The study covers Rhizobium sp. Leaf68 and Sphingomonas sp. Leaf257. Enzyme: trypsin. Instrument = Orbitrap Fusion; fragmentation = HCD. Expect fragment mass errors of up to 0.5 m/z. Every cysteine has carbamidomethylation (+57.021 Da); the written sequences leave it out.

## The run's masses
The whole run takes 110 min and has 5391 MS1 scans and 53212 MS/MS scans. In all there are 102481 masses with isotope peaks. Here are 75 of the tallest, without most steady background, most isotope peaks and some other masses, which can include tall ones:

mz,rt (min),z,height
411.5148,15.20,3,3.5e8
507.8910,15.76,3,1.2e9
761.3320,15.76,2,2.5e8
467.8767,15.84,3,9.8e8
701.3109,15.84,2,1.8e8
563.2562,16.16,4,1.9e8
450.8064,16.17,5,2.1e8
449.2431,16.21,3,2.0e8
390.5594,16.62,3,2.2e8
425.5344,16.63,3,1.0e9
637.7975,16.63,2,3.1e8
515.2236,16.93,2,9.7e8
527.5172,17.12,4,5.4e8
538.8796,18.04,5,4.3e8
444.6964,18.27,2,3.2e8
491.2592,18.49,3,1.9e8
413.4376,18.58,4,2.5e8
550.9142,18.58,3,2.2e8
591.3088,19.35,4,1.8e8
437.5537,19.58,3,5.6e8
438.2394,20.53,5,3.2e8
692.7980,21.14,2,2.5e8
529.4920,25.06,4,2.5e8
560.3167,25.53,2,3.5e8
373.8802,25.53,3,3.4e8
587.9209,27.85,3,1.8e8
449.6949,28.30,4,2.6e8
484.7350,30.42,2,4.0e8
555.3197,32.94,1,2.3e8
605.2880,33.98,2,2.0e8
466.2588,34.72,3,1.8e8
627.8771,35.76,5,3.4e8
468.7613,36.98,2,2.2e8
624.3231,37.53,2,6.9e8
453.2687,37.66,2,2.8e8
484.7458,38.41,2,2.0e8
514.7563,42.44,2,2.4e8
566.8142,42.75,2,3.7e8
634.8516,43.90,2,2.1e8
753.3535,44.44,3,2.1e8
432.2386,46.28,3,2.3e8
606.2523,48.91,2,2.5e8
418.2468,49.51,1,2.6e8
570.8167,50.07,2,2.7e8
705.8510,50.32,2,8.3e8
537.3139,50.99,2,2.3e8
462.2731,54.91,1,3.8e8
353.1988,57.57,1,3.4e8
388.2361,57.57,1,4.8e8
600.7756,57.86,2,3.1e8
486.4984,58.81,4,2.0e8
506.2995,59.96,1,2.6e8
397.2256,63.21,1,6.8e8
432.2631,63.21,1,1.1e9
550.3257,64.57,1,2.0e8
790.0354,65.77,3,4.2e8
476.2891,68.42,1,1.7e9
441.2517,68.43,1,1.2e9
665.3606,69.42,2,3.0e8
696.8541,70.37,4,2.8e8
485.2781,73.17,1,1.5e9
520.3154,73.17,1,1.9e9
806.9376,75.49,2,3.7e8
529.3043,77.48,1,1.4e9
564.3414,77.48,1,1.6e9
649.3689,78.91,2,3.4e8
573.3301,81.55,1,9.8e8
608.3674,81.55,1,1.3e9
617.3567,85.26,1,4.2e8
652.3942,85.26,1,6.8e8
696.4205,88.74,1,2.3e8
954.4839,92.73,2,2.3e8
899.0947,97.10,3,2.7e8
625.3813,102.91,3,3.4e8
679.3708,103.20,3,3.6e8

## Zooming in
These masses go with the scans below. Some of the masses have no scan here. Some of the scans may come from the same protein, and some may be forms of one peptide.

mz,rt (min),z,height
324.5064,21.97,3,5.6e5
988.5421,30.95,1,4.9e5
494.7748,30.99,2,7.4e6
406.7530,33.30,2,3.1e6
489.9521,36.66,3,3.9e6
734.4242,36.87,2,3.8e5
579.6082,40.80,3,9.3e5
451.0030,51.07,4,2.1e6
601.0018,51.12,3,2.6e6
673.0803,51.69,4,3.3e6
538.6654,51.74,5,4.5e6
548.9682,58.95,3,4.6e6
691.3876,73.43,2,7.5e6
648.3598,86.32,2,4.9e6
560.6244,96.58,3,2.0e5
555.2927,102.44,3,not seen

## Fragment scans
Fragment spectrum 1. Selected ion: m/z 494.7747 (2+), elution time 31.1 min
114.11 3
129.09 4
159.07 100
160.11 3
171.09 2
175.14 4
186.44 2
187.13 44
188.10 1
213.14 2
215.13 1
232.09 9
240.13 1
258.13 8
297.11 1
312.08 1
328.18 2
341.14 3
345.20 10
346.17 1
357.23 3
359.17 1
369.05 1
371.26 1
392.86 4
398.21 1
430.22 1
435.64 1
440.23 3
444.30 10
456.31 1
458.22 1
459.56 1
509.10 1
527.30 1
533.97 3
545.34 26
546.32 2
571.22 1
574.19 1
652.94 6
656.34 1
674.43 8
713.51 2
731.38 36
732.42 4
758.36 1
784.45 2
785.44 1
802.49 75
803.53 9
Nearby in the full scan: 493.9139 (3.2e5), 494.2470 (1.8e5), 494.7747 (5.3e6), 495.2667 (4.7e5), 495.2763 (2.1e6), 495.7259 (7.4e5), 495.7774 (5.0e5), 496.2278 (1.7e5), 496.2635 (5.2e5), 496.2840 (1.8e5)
First choice: SVAGETVIGR
How sure: very high, 99%
Not ruled out: none found
Explained peaks:
114.11 3 ?
129.09 4 ?
159.07 100 a2
160.11 3 ?
171.09 2 ?
175.14 4 y1
186.44 2 ?
187.13 44 b2
188.10 1 ?
213.14 2 ?
215.13 1 ?
232.09 9 y2
240.13 1 ?
258.13 8 b3
297.11 1 ?
312.08 1 ?
328.18 2 y3-NH3
341.14 3 ?
345.20 10 y3
346.17 1 ?
357.23 3 y7-H2O 2+
359.17 1 ?
369.05 1 ?
371.26 1 ?
392.86 4 y8-H2O 2+
398.21 1 ?
430.22 1 ?
435.64 1 ?
440.23 3 ?
444.30 10 y4
456.31 1 ?
458.22 1 ?
459.56 1 ?
509.10 1 ?
527.30 1 ?
533.97 3 ?
545.34 26 y5
546.32 2 y5 isotope
571.22 1 ?
574.19 1 ?
652.94 6 ?
656.34 1 ?
674.43 8 y6
713.51 2 ?
731.38 36 y7
732.42 4 y7 isotope
758.36 1 ?
784.45 2 y8-H2O
785.44 1 ?
802.49 75 y8
803.53 9 y8 isotope

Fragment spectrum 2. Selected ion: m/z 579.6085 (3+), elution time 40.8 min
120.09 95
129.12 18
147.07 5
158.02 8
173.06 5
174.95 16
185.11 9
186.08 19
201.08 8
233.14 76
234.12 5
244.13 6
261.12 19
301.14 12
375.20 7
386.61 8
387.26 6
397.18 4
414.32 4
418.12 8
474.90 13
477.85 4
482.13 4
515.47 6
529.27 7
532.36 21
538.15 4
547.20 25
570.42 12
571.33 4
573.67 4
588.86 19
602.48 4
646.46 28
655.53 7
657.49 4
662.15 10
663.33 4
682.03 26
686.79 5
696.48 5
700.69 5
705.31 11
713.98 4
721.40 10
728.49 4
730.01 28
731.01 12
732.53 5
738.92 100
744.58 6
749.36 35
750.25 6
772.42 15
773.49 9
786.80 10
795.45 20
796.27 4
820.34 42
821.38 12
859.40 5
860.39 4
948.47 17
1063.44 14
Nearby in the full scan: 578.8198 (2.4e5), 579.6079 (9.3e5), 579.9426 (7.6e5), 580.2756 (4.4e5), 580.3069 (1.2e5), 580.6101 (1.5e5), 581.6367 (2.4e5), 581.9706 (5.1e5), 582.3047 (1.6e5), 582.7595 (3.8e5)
First choice: FLNADLDKASDENER
How sure: very high, 99%
Not ruled out: none found
Explained peaks:
120.09 95 immonium F
129.12 18 ?
147.07 5 ?
158.02 8 y1-NH3
173.06 5 ?
174.95 16 y1
185.11 9 ?
186.08 19 ?
201.08 8 ?
233.14 76 a2
234.12 5 ?
244.13 6 ?
261.12 19 b2
301.14 12 ?
375.20 7 b3
386.61 8 ?
387.26 6 ?
397.18 4 ?
414.32 4 ?
418.12 8 y3
474.90 13 y8 2+
477.85 4 ?
482.13 4 ?
515.47 6 ?
529.27 7 ?
532.36 21 y9 2+
538.15 4 ?
547.20 25 y4
570.42 12 ?
571.33 4 ?
573.67 4 ?
588.86 19 y10 2+
602.48 4 ?
646.46 28 y11 2+
655.53 7 ?
657.49 4 ?
662.15 10 y5
663.33 4 y5 isotope
682.03 26 y12 2+
686.79 5 ?
696.48 5 ?
700.69 5 ?
705.31 11 ?
713.98 4 ?
721.40 10 ?
728.49 4 ?
730.01 28 y13-H2O 2+
731.01 12 ?
732.53 5 ?
738.92 100 y13 2+
744.58 6 ?
749.36 35 y6
750.25 6 y6 isotope
772.42 15 ?
773.49 9 ?
786.80 10 y14-NH3 2+ or y14-H2O 2+
795.45 20 y14 2+
796.27 4 ?
820.34 42 y7
821.38 12 y7 isotope
859.40 5 ?
860.39 4 ?
948.47 17 y8
1063.44 14 y9

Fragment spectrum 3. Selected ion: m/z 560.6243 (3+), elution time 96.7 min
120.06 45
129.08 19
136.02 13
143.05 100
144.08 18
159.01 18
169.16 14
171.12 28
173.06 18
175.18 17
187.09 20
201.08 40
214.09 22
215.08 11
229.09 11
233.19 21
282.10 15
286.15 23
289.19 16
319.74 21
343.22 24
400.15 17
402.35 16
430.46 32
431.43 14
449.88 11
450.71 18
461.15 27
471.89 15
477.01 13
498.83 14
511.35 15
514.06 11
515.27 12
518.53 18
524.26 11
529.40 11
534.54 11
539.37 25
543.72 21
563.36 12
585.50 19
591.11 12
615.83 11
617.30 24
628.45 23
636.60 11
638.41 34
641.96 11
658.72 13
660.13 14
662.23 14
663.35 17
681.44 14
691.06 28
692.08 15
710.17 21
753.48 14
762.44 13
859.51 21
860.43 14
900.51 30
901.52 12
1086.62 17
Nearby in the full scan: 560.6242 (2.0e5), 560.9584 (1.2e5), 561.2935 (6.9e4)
First choice: VSIFM[Oxidation]SVFDVHINR
How sure: very high, 99%
Not ruled out: none found
Explained peaks:
120.06 45 immonium F
129.08 19 ?
136.02 13 ?
143.05 100 ?
144.08 18 ?
159.01 18 ?
169.16 14 b2-H2O
171.12 28 ?
173.06 18 ?
175.18 17 y1
187.09 20 b2
201.08 40 ?
214.09 22 ?
215.08 11 ?
229.09 11 ?
233.19 21 ?
282.10 15 ?
286.15 23 ?
289.19 16 y2
319.74 21 y5 2+
343.22 24 ?
400.15 17 ?
402.35 16 y3
430.46 32 ?
431.43 14 ?
449.88 11 ?
450.71 18 y7 2+
461.15 27 y11 3+
471.89 15 ?
477.01 13 ?
498.83 14 y12 3+
511.35 15 ?
514.06 11 ?
515.27 12 ?
518.53 18 ?
524.26 11 ?
529.40 11 ?
534.54 11 ?
539.37 25 y4
543.72 21 y9 2+
563.36 12 ?
585.50 19 ?
591.11 12 ?
615.83 11 ?
617.30 24 y10 2+
628.45 23 ?
636.60 11 ?
638.41 34 y5
641.96 11 ?
658.72 13 ?
660.13 14 ?
662.23 14 ?
663.35 17 b6-H2O
681.44 14 b6
691.06 28 y11 2+
692.08 15 ?
710.17 21 ?
753.48 14 y6 or b13 2+
762.44 13 ?
859.51 21 ?
860.43 14 ?
900.51 30 y7
901.52 12 y7 isotope
1086.62 17 y9

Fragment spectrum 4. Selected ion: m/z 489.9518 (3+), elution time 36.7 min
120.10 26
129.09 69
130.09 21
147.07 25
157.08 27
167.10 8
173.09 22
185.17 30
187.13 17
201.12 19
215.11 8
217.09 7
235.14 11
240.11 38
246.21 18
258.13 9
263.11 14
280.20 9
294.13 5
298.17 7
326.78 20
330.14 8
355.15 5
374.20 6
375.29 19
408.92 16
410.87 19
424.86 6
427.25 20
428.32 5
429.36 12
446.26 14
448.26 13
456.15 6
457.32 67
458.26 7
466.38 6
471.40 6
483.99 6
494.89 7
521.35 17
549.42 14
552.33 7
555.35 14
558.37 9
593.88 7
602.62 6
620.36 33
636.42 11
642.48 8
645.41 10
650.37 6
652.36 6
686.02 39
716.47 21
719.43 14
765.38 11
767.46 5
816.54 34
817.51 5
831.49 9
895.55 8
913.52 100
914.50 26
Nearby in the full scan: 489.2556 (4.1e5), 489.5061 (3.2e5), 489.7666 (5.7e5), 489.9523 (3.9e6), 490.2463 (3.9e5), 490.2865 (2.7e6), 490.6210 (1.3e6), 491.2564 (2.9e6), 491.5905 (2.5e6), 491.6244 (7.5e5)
First choice: PSLEKPPVATTTVK
How sure: very high, 99%
Not ruled out: none found
Explained peaks:
120.10 26 ?
129.09 69 y1-H2O
130.09 21 ?
147.07 25 y1
157.08 27 a2
167.10 8 b2-H2O
173.09 22 ?
185.17 30 b2
187.13 17 ?
201.12 19 ?
215.11 8 ?
217.09 7 ?
235.14 11 ?
240.11 38 ?
246.21 18 y2
258.13 9 ?
263.11 14 ?
280.20 9 b3-H2O
294.13 5 ?
298.17 7 b3
326.78 20 b6 2+
330.14 8 ?
355.15 5 ?
374.20 6 ?
375.29 19 b7 2+
408.92 16 y8 2+
410.87 19 ?
424.86 6 b8 2+
427.25 20 b4
428.32 5 b4 isotope
429.36 12 ?
446.26 14 ?
448.26 13 y4
456.15 6 ?
457.32 67 y9 2+
458.26 7 ?
466.38 6 ?
471.40 6 ?
483.99 6 p-H2O 3+
494.89 7 ?
521.35 17 y10 2+
549.42 14 y5
552.33 7 b11-H2O 2+
555.35 14 b5
558.37 9 ?
593.88 7 ?
602.62 6 ?
620.36 33 y6
636.42 11 ?
642.48 8 y12 2+
645.41 10 ?
650.37 6 ?
652.36 6 b6
686.02 39 y13 2+
716.47 21 ?
719.43 14 y7
765.38 11 ?
767.46 5 ?
816.54 34 y8
817.51 5 y8 isotope
831.49 9 b8-NH3
895.55 8 y9-H2O
913.52 100 y9
914.50 26 y9 isotope

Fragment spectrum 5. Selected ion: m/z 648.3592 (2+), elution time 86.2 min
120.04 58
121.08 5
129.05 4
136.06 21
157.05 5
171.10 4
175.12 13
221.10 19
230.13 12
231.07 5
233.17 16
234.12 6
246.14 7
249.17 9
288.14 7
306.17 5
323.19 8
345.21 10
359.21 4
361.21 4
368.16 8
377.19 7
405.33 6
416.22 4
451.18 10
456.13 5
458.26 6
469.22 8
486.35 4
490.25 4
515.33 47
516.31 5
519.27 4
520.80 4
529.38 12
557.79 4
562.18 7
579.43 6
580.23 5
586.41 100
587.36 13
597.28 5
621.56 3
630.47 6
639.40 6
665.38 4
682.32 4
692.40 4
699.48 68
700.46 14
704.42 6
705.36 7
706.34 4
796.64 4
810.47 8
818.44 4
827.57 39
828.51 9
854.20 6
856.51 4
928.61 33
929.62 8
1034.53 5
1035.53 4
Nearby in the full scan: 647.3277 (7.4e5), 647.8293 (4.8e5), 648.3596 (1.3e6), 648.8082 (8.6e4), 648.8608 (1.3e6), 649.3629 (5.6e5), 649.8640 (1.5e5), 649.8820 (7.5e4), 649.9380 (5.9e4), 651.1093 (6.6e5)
First choice: YGFTQIAGLVAR
How sure: very high, 99%
Not ruled out: none found
Explained peaks:
120.04 58 immonium F
121.08 5 ?
129.05 4 ?
136.06 21 ?
157.05 5 y1-H2O
171.10 4 ?
175.12 13 y1
221.10 19 b2
230.13 12 ?
231.07 5 ?
233.17 16 ?
234.12 6 ?
246.14 7 y2
249.17 9 ?
288.14 7 ?
306.17 5 ?
323.19 8 ?
345.21 10 y3
359.21 4 ?
361.21 4 ?
368.16 8 b3
377.19 7 ?
405.33 6 ?
416.22 4 ?
451.18 10 b4-H2O
456.13 5 ?
458.26 6 y4
469.22 8 b4
486.35 4 ?
490.25 4 ?
515.33 47 y5
516.31 5 y5 isotope
519.27 4 ?
520.80 4 ?
529.38 12 y10-H2O 2+
557.79 4 ?
562.18 7 ?
579.43 6 ?
580.23 5 ?
586.41 100 y6
587.36 13 y6 isotope
597.28 5 b5
621.56 3 ?
630.47 6 ?
639.40 6 p-H2O 2+
665.38 4 ?
682.32 4 ?
692.40 4 b6-H2O
699.48 68 y7
700.46 14 y7 isotope
704.42 6 ?
705.36 7 ?
706.34 4 ?
796.64 4 ?
810.47 8 ?
818.44 4 ?
827.57 39 y8
828.51 9 y8 isotope
854.20 6 ?
856.51 4 ?
928.61 33 y9
929.62 8 y9 isotope
1034.53 5 ?
1035.53 4 ?

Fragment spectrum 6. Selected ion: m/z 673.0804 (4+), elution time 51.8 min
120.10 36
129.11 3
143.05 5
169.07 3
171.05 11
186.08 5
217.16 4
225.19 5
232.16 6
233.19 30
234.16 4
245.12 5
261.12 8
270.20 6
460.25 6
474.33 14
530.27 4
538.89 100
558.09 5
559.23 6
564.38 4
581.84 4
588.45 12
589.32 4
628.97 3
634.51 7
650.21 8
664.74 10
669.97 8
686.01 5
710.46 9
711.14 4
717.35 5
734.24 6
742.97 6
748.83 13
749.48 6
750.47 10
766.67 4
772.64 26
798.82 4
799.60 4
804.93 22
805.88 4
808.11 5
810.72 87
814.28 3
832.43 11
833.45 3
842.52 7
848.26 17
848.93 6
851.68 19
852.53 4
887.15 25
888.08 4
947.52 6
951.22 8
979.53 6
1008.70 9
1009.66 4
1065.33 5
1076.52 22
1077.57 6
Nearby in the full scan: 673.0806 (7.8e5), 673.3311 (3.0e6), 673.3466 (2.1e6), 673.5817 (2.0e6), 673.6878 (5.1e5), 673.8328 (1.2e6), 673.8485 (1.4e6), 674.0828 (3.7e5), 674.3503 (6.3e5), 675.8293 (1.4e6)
Compared with scan 2, the neutral mass is about 952.49 Da heavier. Recurring here: that scan's b2. Moved by the same mass, divided by the ion's charge: that scan's y8 2+ to 951.22 (y16 2+ here), y9 2+ to 1008.70 (y17 2+ here).
First choice: FLNADLDKASDENERQHFVVEGR
How sure: very high, 99%
Not ruled out: none found
Explained peaks:
120.10 36 immonium F
129.11 3 ?
143.05 5 ?
169.07 3 ?
171.05 11 ?
186.08 5 ?
217.16 4 ?
225.19 5 ?
232.16 6 y2
233.19 30 a2
234.16 4 ?
245.12 5 ?
261.12 8 b2
270.20 6 ?
460.25 6 y4
474.33 14 ?
530.27 4 ?
538.89 100 ?
558.09 5 ?
559.23 6 y5
564.38 4 ?
581.84 4 ?
588.45 12 ?
589.32 4 ?
628.97 3 ?
634.51 7 ?
650.21 8 ?
664.74 10 ?
669.97 8 ?
686.01 5 y11 2+
710.46 9 y18 3+
711.14 4 ?
717.35 5 b13 2+
734.24 6 ?
742.97 6 ?
748.83 13 y19 3+
749.48 6 ?
750.47 10 y12 2+
766.67 4 ?
772.64 26 ?
798.82 4 ?
799.60 4 ?
804.93 22 ?
805.88 4 ?
808.11 5 y13 2+
810.72 87 y21 3+
814.28 3 ?
832.43 11 ?
833.45 3 ?
842.52 7 ?
848.26 17 y22 3+
848.93 6 ?
851.68 19 y14 2+
852.53 4 ?
887.15 25 y15 2+
888.08 4 ?
947.52 6 ?
951.22 8 y16 2+
979.53 6 ?
1008.70 9 y17 2+
1009.66 4 ?
1065.33 5 ?
1076.52 22 ?
1077.57 6 ?

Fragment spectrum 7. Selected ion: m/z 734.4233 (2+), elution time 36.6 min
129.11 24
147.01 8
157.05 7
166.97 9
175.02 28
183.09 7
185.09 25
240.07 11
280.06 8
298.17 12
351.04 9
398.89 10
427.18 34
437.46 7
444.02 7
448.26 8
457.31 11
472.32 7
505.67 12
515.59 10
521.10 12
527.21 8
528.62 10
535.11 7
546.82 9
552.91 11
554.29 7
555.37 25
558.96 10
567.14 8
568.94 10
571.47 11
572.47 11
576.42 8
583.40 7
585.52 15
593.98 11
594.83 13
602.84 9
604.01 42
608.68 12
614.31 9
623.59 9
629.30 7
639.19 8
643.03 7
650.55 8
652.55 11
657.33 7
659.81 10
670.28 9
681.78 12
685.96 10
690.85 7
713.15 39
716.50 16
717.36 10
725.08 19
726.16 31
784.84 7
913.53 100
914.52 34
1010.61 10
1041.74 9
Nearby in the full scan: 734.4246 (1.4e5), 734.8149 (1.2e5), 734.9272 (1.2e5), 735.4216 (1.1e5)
Same neutral mass as scan 4, at another charge and at about the same time. Shared peaks include scan 4's b3, b4, b5, y1, y4, y9, y9 2+ and y13 2+.
First choice: PSLEKPPVATTTVK
How sure: very high, 99%
Not ruled out: none found
Explained peaks:
129.11 24 y1-H2O
147.01 8 y1
157.05 7 a2
166.97 9 ?
175.02 28 ?
183.09 7 ?
185.09 25 b2
240.07 11 ?
280.06 8 b3-H2O
298.17 12 b3
351.04 9 ?
398.89 10 ?
427.18 34 b4
437.46 7 ?
444.02 7 ?
448.26 8 y4
457.31 11 y9 2+
472.32 7 ?
505.67 12 ?
515.59 10 ?
521.10 12 ?
527.21 8 ?
528.62 10 ?
535.11 7 ?
546.82 9 ?
552.91 11 ?
554.29 7 ?
555.37 25 b5
558.96 10 ?
567.14 8 ?
568.94 10 ?
571.47 11 ?
572.47 11 ?
576.42 8 ?
583.40 7 ?
585.52 15 ?
593.98 11 ?
594.83 13 ?
602.84 9 ?
604.01 42 ?
608.68 12 ?
614.31 9 ?
623.59 9 ?
629.30 7 ?
639.19 8 ?
643.03 7 ?
650.55 8 ?
652.55 11 ?
657.33 7 ?
659.81 10 ?
670.28 9 ?
681.78 12 ?
685.96 10 y13 2+
690.85 7 ?
713.15 39 ?
716.50 16 ?
717.36 10 ?
725.08 19 ?
726.16 31 ?
784.84 7 ?
913.53 100 y9
914.52 34 y9 isotope
1010.61 10 ?
1041.74 9 y10

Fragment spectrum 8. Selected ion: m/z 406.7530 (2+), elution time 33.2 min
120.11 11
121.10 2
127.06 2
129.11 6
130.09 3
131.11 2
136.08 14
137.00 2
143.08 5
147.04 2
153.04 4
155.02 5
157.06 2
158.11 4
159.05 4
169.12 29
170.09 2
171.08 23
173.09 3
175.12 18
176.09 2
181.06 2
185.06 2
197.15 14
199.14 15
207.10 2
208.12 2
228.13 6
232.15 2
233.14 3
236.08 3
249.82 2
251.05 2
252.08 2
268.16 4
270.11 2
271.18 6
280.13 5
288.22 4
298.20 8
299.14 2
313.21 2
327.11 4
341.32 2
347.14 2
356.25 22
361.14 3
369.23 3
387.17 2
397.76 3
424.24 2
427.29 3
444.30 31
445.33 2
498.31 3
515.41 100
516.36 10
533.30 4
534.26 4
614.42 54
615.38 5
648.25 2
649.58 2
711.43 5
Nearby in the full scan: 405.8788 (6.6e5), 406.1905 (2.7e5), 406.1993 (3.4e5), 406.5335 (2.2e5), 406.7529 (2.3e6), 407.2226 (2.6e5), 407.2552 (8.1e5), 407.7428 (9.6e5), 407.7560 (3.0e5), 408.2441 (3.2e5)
First choice: TPVAGVIR
How sure: very high, 99%
Not ruled out: none found
Explained peaks:
120.11 11 ?
121.10 2 ?
127.06 2 ?
129.11 6 ?
130.09 3 ?
131.11 2 ?
136.08 14 ?
137.00 2 ?
143.08 5 ?
147.04 2 ?
153.04 4 ?
155.02 5 ?
157.06 2 ?
158.11 4 y1-NH3
159.05 4 ?
169.12 29 ?
170.09 2 ?
171.08 23 a2
173.09 3 ?
175.12 18 y1
176.09 2 ?
181.06 2 b2-H2O
185.06 2 ?
197.15 14 ?
199.14 15 b2
207.10 2 ?
208.12 2 ?
228.13 6 ?
232.15 2 ?
233.14 3 ?
236.08 3 ?
249.82 2 ?
251.05 2 ?
252.08 2 ?
268.16 4 ?
270.11 2 ?
271.18 6 y2-NH3
280.13 5 b3-H2O
288.22 4 y2
298.20 8 b3
299.14 2 ?
313.21 2 ?
327.11 4 ?
341.32 2 ?
347.14 2 ?
356.25 22 y7 2+
361.14 3 ?
369.23 3 b4
387.17 2 ?
397.76 3 ?
424.24 2 ?
427.29 3 y4-NH3
444.30 31 y4
445.33 2 y4 isotope
498.31 3 y5-NH3
515.41 100 y5
516.36 10 y5 isotope
533.30 4 ?
534.26 4 ?
614.42 54 y6
615.38 5 y6 isotope
648.25 2 ?
649.58 2 ?
711.43 5 y7

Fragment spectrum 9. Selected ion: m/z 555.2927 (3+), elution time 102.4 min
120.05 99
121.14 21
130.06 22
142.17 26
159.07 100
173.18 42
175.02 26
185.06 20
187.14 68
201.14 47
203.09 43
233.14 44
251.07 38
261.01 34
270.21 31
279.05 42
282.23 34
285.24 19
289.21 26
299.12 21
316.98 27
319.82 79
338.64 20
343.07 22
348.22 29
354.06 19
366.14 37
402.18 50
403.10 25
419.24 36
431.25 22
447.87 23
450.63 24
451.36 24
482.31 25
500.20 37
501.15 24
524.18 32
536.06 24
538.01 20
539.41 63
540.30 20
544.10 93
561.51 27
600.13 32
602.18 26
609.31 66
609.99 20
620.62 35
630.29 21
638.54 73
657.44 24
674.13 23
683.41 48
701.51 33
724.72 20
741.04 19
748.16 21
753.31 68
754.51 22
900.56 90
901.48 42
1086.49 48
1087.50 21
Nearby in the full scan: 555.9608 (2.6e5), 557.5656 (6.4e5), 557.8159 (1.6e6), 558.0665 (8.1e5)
Against scan 3, the neutral mass is about 15.99 Da lighter. The peaks in common include scan 3's y3, y4, y5, y5 2+, y7, y7 2+, y9 and y9 2+. Moved by the same mass, divided by the ion's charge: scan 3's y10 2+ to 609.31.
First choice: VSIFMSVFDVHINR
How sure: very high, 99%
Not ruled out: none found
Explained peaks:
120.05 99 immonium F
121.14 21 ?
130.06 22 ?
142.17 26 ?
159.07 100 a2
173.18 42 ?
175.02 26 y1
185.06 20 ?
187.14 68 b2
201.14 47 ?
203.09 43 ?
233.14 44 ?
251.07 38 ?
261.01 34 ?
270.21 31 y4 2+
279.05 42 ?
282.23 34 b3-H2O
285.24 19 ?
289.21 26 y2
299.12 21 ?
316.98 27 ?
319.82 79 y5 2+
338.64 20 ?
343.07 22 ?
348.22 29 ?
354.06 19 ?
366.14 37 ?
402.18 50 y3
403.10 25 ?
419.24 36 ?
431.25 22 ?
447.87 23 ?
450.63 24 y7 2+
451.36 24 ?
482.31 25 ?
500.20 37 y8 2+
501.15 24 ?
524.18 32 ?
536.06 24 ?
538.01 20 ?
539.41 63 y4
540.30 20 y4 isotope
544.10 93 y9 2+
561.51 27 ?
600.13 32 ?
602.18 26 ?
609.31 66 y10 2+
609.99 20 ?
620.62 35 ?
630.29 21 ?
638.54 73 y5
657.44 24 ?
674.13 23 ?
683.41 48 ?
701.51 33 ?
724.72 20 ?
741.04 19 ?
748.16 21 ?
753.31 68 y6
754.51 22 ?
900.56 90 y7
901.48 42 y7 isotope
1086.49 48 y9
1087.50 21 y9 isotope

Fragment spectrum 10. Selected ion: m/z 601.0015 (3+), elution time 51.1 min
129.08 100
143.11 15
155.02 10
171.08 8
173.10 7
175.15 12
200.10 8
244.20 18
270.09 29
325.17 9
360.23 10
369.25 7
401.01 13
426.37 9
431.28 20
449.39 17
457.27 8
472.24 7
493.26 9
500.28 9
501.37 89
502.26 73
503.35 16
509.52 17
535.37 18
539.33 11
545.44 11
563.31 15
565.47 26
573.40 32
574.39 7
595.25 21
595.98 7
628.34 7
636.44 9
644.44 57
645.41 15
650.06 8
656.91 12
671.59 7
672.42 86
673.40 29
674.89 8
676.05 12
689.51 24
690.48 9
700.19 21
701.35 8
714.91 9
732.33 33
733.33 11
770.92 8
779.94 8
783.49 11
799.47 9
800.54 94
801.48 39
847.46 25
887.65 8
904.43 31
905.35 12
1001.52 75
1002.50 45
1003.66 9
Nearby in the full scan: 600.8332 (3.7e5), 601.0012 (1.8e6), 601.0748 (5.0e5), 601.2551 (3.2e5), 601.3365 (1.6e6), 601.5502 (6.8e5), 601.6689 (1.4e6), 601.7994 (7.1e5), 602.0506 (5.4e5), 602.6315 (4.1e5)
First choice: RIVGFVKPGDMVAAGQR
How sure: very high, 99%
Not ruled out: none found
Explained peaks:
129.08 100 a1
143.11 15 ?
155.02 10 ?
171.08 8 ?
173.10 7 ?
175.15 12 y1
200.10 8 ?
244.20 18 ?
270.09 29 b2
325.17 9 ?
360.23 10 y3
369.25 7 b3
401.01 13 b7 2+ or b11 3+
426.37 9 b4
431.28 20 y4
449.39 17 b8 2+
457.27 8 ?
472.24 7 ?
493.26 9 ?
500.28 9 ?
501.37 89 y10 2+
502.26 73 y5
503.35 16 y5 isotope
509.52 17 ?
535.37 18 b10 2+
539.33 11 ?
545.44 11 ?
563.31 15 ?
565.47 26 y11 2+
573.40 32 b5
574.39 7 b5 isotope
595.25 21 p-H2O 3+
595.98 7 ?
628.34 7 ?
636.44 9 ?
644.44 57 a6
645.41 15 ?
650.06 8 ?
656.91 12 ?
671.59 7 ?
672.42 86 b6
673.40 29 b6 isotope
674.89 8 ?
676.05 12 ?
689.51 24 ?
690.48 9 ?
700.19 21 ?
701.35 8 ?
714.91 9 ?
732.33 33 y7
733.33 11 y7 isotope
770.92 8 ?
779.94 8 ?
783.49 11 b7-NH3
799.47 9 ?
800.54 94 b7
801.48 39 b7 isotope
847.46 25 y8
887.65 8 ?
904.43 31 y9
905.35 12 y9 isotope
1001.52 75 y10
1002.50 45 y10 isotope
1003.66 9 ?

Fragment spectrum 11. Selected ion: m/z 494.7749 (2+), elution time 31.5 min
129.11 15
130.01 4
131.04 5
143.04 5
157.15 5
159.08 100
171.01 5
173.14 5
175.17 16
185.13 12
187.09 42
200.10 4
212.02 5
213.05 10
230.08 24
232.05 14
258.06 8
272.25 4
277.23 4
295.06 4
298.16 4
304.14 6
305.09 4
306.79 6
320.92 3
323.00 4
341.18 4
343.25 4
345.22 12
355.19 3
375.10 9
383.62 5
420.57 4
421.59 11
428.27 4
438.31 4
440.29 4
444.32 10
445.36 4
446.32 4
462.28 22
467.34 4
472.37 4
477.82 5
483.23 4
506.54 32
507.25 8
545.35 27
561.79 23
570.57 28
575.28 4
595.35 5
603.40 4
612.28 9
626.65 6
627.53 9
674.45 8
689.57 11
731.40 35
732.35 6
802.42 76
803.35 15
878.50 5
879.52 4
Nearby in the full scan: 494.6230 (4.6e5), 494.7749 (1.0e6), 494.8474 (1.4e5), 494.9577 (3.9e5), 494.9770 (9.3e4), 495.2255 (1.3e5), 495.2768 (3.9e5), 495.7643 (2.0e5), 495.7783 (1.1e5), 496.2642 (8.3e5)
The same precursor as scan 1 and at about the same time. Shared peaks include scan 1's y1, y2, y3, y4, y5, y6, y7 and y8.
First choice: SVAGETVIGR
How sure: very high, 99%
Not ruled out: none found
Explained peaks:
129.11 15 ?
130.01 4 ?
131.04 5 ?
143.04 5 ?
157.15 5 y1-H2O
159.08 100 a2
171.01 5 ?
173.14 5 ?
175.17 16 y1
185.13 12 ?
187.09 42 b2
200.10 4 ?
212.02 5 ?
213.05 10 ?
230.08 24 a3
232.05 14 y2
258.06 8 b3
272.25 4 ?
277.23 4 ?
295.06 4 ?
298.16 4 ?
304.14 6 ?
305.09 4 ?
306.79 6 ?
320.92 3 ?
323.00 4 ?
341.18 4 ?
343.25 4 ?
345.22 12 y3
355.19 3 ?
375.10 9 ?
383.62 5 ?
420.57 4 ?
421.59 11 ?
428.27 4 ?
438.31 4 ?
440.29 4 ?
444.32 10 y4
445.36 4 y4 isotope
446.32 4 ?
462.28 22 ?
467.34 4 ?
472.37 4 ?
477.82 5 ?
483.23 4 ?
506.54 32 ?
507.25 8 ?
545.35 27 y5
561.79 23 ?
570.57 28 ?
575.28 4 ?
595.35 5 ?
603.40 4 ?
612.28 9 ?
626.65 6 ?
627.53 9 ?
674.45 8 y6
689.57 11 ?
731.40 35 y7
732.35 6 y7 isotope
802.42 76 y8
803.35 15 y8 isotope
878.50 5 ?
879.52 4 ?

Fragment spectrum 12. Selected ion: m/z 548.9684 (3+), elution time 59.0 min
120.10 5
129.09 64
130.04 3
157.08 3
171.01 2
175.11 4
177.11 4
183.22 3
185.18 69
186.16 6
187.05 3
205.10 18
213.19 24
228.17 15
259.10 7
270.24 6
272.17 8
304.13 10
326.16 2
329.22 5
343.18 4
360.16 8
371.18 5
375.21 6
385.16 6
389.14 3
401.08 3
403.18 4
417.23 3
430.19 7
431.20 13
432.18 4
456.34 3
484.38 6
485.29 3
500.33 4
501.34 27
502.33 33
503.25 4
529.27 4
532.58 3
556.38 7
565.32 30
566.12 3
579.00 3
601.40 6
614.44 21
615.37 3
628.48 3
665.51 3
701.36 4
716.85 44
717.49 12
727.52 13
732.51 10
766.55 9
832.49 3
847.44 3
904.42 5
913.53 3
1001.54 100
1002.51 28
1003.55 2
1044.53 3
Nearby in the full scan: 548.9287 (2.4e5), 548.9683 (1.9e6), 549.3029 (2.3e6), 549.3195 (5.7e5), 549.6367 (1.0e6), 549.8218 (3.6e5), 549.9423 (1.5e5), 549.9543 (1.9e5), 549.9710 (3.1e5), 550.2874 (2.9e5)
Against scan 10, the neutral mass is about 156.10 Da lighter. Recurring here: that scan's y4, y5, y7, y8, y9, y10, y10 2+ and y11 2+. Moved by the same mass: scan 10's b3 to 213.19 (b2 here), b4 to 270.24 (b3 here), b5 to 417.23 (b4 here).
First choice: IVGFVKPGDMVAAGQR
How sure: very high, 99%
Not ruled out: none found
Explained peaks:
120.10 5 immonium F
129.09 64 ?
130.04 3 ?
157.08 3 ?
171.01 2 ?
175.11 4 y1
177.11 4 ?
183.22 3 ?
185.18 69 a2
186.16 6 ?
187.05 3 ?
205.10 18 ?
213.19 24 b2
228.17 15 ?
259.10 7 ?
270.24 6 b3
272.17 8 ?
304.13 10 ?
326.16 2 ?
329.22 5 ?
343.18 4 y3-NH3
360.16 8 y3
371.18 5 ?
375.21 6 ?
385.16 6 ?
389.14 3 ?
401.08 3 ?
403.18 4 ?
417.23 3 b4
430.19 7 ?
431.20 13 y4
432.18 4 y4 isotope
456.34 3 ?
484.38 6 ?
485.29 3 ?
500.33 4 ?
501.34 27 y10 2+
502.33 33 y5
503.25 4 y5 isotope
529.27 4 ?
532.58 3 ?
556.38 7 ?
565.32 30 y11 2+
566.12 3 ?
579.00 3 ?
601.40 6 y6
614.44 21 ?
615.37 3 ?
628.48 3 ?
665.51 3 ?
701.36 4 ?
716.85 44 y14 2+
717.49 12 ?
727.52 13 ?
732.51 10 y7
766.55 9 y15 2+
832.49 3 ?
847.44 3 y8
904.42 5 y9
913.53 3 b9
1001.54 100 y10
1002.51 28 y10 isotope
1003.55 2 ?
1044.53 3 b10

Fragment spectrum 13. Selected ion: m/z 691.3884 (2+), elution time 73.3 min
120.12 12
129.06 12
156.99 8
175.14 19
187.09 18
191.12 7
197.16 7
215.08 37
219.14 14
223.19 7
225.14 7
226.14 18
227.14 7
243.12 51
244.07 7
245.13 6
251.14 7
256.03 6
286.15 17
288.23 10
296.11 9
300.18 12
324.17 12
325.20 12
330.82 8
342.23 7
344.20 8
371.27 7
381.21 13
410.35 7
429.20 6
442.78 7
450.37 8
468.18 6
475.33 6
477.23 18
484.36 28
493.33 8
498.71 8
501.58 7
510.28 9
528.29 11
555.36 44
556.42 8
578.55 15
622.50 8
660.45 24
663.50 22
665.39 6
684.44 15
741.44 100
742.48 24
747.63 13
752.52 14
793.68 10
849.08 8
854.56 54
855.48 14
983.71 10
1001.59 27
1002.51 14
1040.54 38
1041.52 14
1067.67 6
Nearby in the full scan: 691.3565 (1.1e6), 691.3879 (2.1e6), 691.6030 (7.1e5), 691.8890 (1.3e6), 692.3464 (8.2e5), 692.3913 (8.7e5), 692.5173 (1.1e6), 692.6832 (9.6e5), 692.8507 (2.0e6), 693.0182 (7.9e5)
First choice: ELVGELGEAPLVR
How sure: very high, 99%
Not ruled out: none found
Explained peaks:
120.12 12 ?
129.06 12 ?
156.99 8 ?
175.14 19 y1
187.09 18 ?
191.12 7 ?
197.16 7 ?
215.08 37 a2
219.14 14 ?
223.19 7 ?
225.14 7 b2-H2O
226.14 18 b2-NH3
227.14 7 ?
243.12 51 b2
244.07 7 ?
245.13 6 ?
251.14 7 ?
256.03 6 ?
286.15 17 ?
288.23 10 ?
296.11 9 ?
300.18 12 ?
324.17 12 b3-H2O
325.20 12 ?
330.82 8 ?
342.23 7 b3
344.20 8 ?
371.27 7 ?
381.21 13 b4-H2O
410.35 7 ?
429.20 6 ?
442.78 7 ?
450.37 8 ?
468.18 6 ?
475.33 6 ?
477.23 18 ?
484.36 28 y4
493.33 8 ?
498.71 8 ?
501.58 7 ?
510.28 9 b5-H2O
528.29 11 b5
555.36 44 y5
556.42 8 y5 isotope
578.55 15 ?
622.50 8 ?
660.45 24 ?
663.50 22 ?
665.39 6 ?
684.44 15 y6
741.44 100 y7
742.48 24 y7 isotope
747.63 13 ?
752.52 14 ?
793.68 10 ?
849.08 8 ?
854.56 54 y8
855.48 14 y8 isotope
983.71 10 y9
1001.59 27 ?
1002.51 14 ?
1040.54 38 y10
1041.52 14 y10 isotope
1067.67 6 ?

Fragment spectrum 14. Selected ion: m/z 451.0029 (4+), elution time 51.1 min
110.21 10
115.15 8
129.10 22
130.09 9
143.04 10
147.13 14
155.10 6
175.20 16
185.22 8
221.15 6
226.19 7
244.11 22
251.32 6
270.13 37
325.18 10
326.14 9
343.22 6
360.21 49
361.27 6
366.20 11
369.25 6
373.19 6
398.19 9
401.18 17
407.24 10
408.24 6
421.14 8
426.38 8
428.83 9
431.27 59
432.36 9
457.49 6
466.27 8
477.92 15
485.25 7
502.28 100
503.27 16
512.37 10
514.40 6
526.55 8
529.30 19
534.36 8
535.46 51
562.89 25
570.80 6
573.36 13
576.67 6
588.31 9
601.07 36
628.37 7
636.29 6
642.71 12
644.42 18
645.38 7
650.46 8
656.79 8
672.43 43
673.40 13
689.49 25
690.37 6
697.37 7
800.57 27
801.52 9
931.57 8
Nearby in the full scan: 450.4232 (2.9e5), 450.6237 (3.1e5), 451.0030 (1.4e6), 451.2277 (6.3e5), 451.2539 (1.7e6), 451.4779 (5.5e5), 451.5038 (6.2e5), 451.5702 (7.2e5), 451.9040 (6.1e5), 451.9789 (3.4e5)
Same neutral mass as scan 10, at another charge and at about the same time. Shared peaks include scan 10's b5, b6, b7, b10 2+, y1, y3, y4 and y5.
First choice: RIVGFVKPGDMVAAGQR
How sure: very high, 99%
Not ruled out: none found
Explained peaks:
110.21 10 ?
115.15 8 ?
129.10 22 a1
130.09 9 ?
143.04 10 ?
147.13 14 ?
155.10 6 ?
175.20 16 y1
185.22 8 b3 2+
221.15 6 ?
226.19 7 ?
244.11 22 ?
251.32 6 ?
270.13 37 b2
325.18 10 ?
326.14 9 ?
343.22 6 y3-NH3
360.21 49 y3
361.27 6 y3 isotope
366.20 11 ?
369.25 6 b3
373.19 6 ?
398.19 9 ?
401.18 17 b11 3+ or b7 2+
407.24 10 ?
408.24 6 ?
421.14 8 ?
426.38 8 b4
428.83 9 ?
431.27 59 y4
432.36 9 y4 isotope
457.49 6 ?
466.27 8 ?
477.92 15 b9 2+
485.25 7 y5-NH3
502.28 100 y5
503.27 16 y5 isotope
512.37 10 ?
514.40 6 ?
526.55 8 ?
529.30 19 ?
534.36 8 ?
535.46 51 b10 2+
562.89 25 ?
570.80 6 ?
573.36 13 b5
576.67 6 ?
588.31 9 ?
601.07 36 b11 2+
628.37 7 ?
636.29 6 ?
642.71 12 ?
644.42 18 a6
645.38 7 ?
650.46 8 b12 2+
656.79 8 ?
672.43 43 b6
673.40 13 b6 isotope
689.49 25 ?
690.37 6 ?
697.37 7 ?
800.57 27 b7
801.52 9 b7 isotope
931.57 8 ?

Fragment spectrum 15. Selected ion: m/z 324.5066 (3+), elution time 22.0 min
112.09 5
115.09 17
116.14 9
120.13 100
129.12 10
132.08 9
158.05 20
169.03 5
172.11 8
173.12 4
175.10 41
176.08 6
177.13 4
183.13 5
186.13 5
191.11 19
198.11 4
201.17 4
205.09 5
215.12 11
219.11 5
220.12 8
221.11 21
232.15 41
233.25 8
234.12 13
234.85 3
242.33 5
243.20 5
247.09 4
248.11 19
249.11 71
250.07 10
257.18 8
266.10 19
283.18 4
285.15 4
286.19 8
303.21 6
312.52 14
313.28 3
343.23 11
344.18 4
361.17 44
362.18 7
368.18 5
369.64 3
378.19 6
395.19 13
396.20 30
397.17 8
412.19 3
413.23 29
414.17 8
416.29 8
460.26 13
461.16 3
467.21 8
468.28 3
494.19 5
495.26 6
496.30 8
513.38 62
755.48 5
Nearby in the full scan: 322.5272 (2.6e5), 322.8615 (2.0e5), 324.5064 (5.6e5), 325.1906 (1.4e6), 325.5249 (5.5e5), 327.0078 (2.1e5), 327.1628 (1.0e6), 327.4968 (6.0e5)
First choice: QHFVVEGR
How sure: high, 95%
Not ruled out: none found
Explained peaks:
112.09 5 ?
115.09 17 ?
116.14 9 ?
120.13 100 immonium F
129.12 10 ?
132.08 9 ?
158.05 20 y1-NH3
169.03 5 ?
172.11 8 ?
173.12 4 ?
175.10 41 y1
176.08 6 ?
177.13 4 ?
183.13 5 ?
186.13 5 ?
191.11 19 ?
198.11 4 ?
201.17 4 ?
205.09 5 ?
215.12 11 y2-NH3
219.11 5 ?
220.12 8 ?
221.11 21 ?
232.15 41 y2
233.25 8 ?
234.12 13 ?
234.85 3 ?
242.33 5 ?
243.20 5 ?
247.09 4 ?
248.11 19 ?
249.11 71 b2-NH3
250.07 10 ?
257.18 8 ?
266.10 19 b2
283.18 4 ?
285.15 4 ?
286.19 8 ?
303.21 6 ?
312.52 14 ?
313.28 3 ?
343.23 11 y3-H2O
344.18 4 ?
361.17 44 y3
362.18 7 y3 isotope
368.18 5 ?
369.64 3 ?
378.19 6 ?
395.19 13 b3-H2O
396.20 30 b3-NH3
397.17 8 b3-NH3 isotope
412.19 3 ?
413.23 29 b3
414.17 8 b3 isotope
416.29 8 ?
460.26 13 y4
461.16 3 y4 isotope
467.21 8 ?
468.28 3 ?
494.19 5 ?
495.26 6 b4-NH3
496.30 8 ?
513.38 62 ?
755.48 5 ?

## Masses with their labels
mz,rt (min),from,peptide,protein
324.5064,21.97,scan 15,QHFVVEGR,psd
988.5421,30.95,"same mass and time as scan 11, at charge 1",SVAGETVIGR,psd
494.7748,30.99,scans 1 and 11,SVAGETVIGR,psd
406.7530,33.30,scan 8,TPVAGVIR,psd
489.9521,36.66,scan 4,PSLEKPPVATTTVK,psd
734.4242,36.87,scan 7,PSLEKPPVATTTVK,psd
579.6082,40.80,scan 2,FLNADLDKASDENER,psd
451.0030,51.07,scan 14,RIVGFVKPGDMVAAGQR,psd
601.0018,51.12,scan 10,RIVGFVKPGDMVAAGQR,psd
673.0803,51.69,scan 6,FLNADLDKASDENERQHFVVEGR,psd
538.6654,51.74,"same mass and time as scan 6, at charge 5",FLNADLDKASDENERQHFVVEGR,psd
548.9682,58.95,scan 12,IVGFVKPGDMVAAGQR,psd
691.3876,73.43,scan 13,ELVGELGEAPLVR,psd
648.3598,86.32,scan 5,YGFTQIAGLVAR,psd
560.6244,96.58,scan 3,VSIFM[Oxidation]SVFDVHINR,psd
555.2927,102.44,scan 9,VSIFMSVFDVHINR,psd

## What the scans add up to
- Scans 1, 2, 3, 4, 5, 6, 7, 8, 9, 10, 11, 12, 13, 14 and 15: 11 peptides of Phosphatidylserine decarboxylase proenzyme (psd, A0A147I1X5, Sphingomonas sanguinis). These scans cover residues 2-15, 94-128, 137-159, 164-192 and 220-229 of its 240 residues.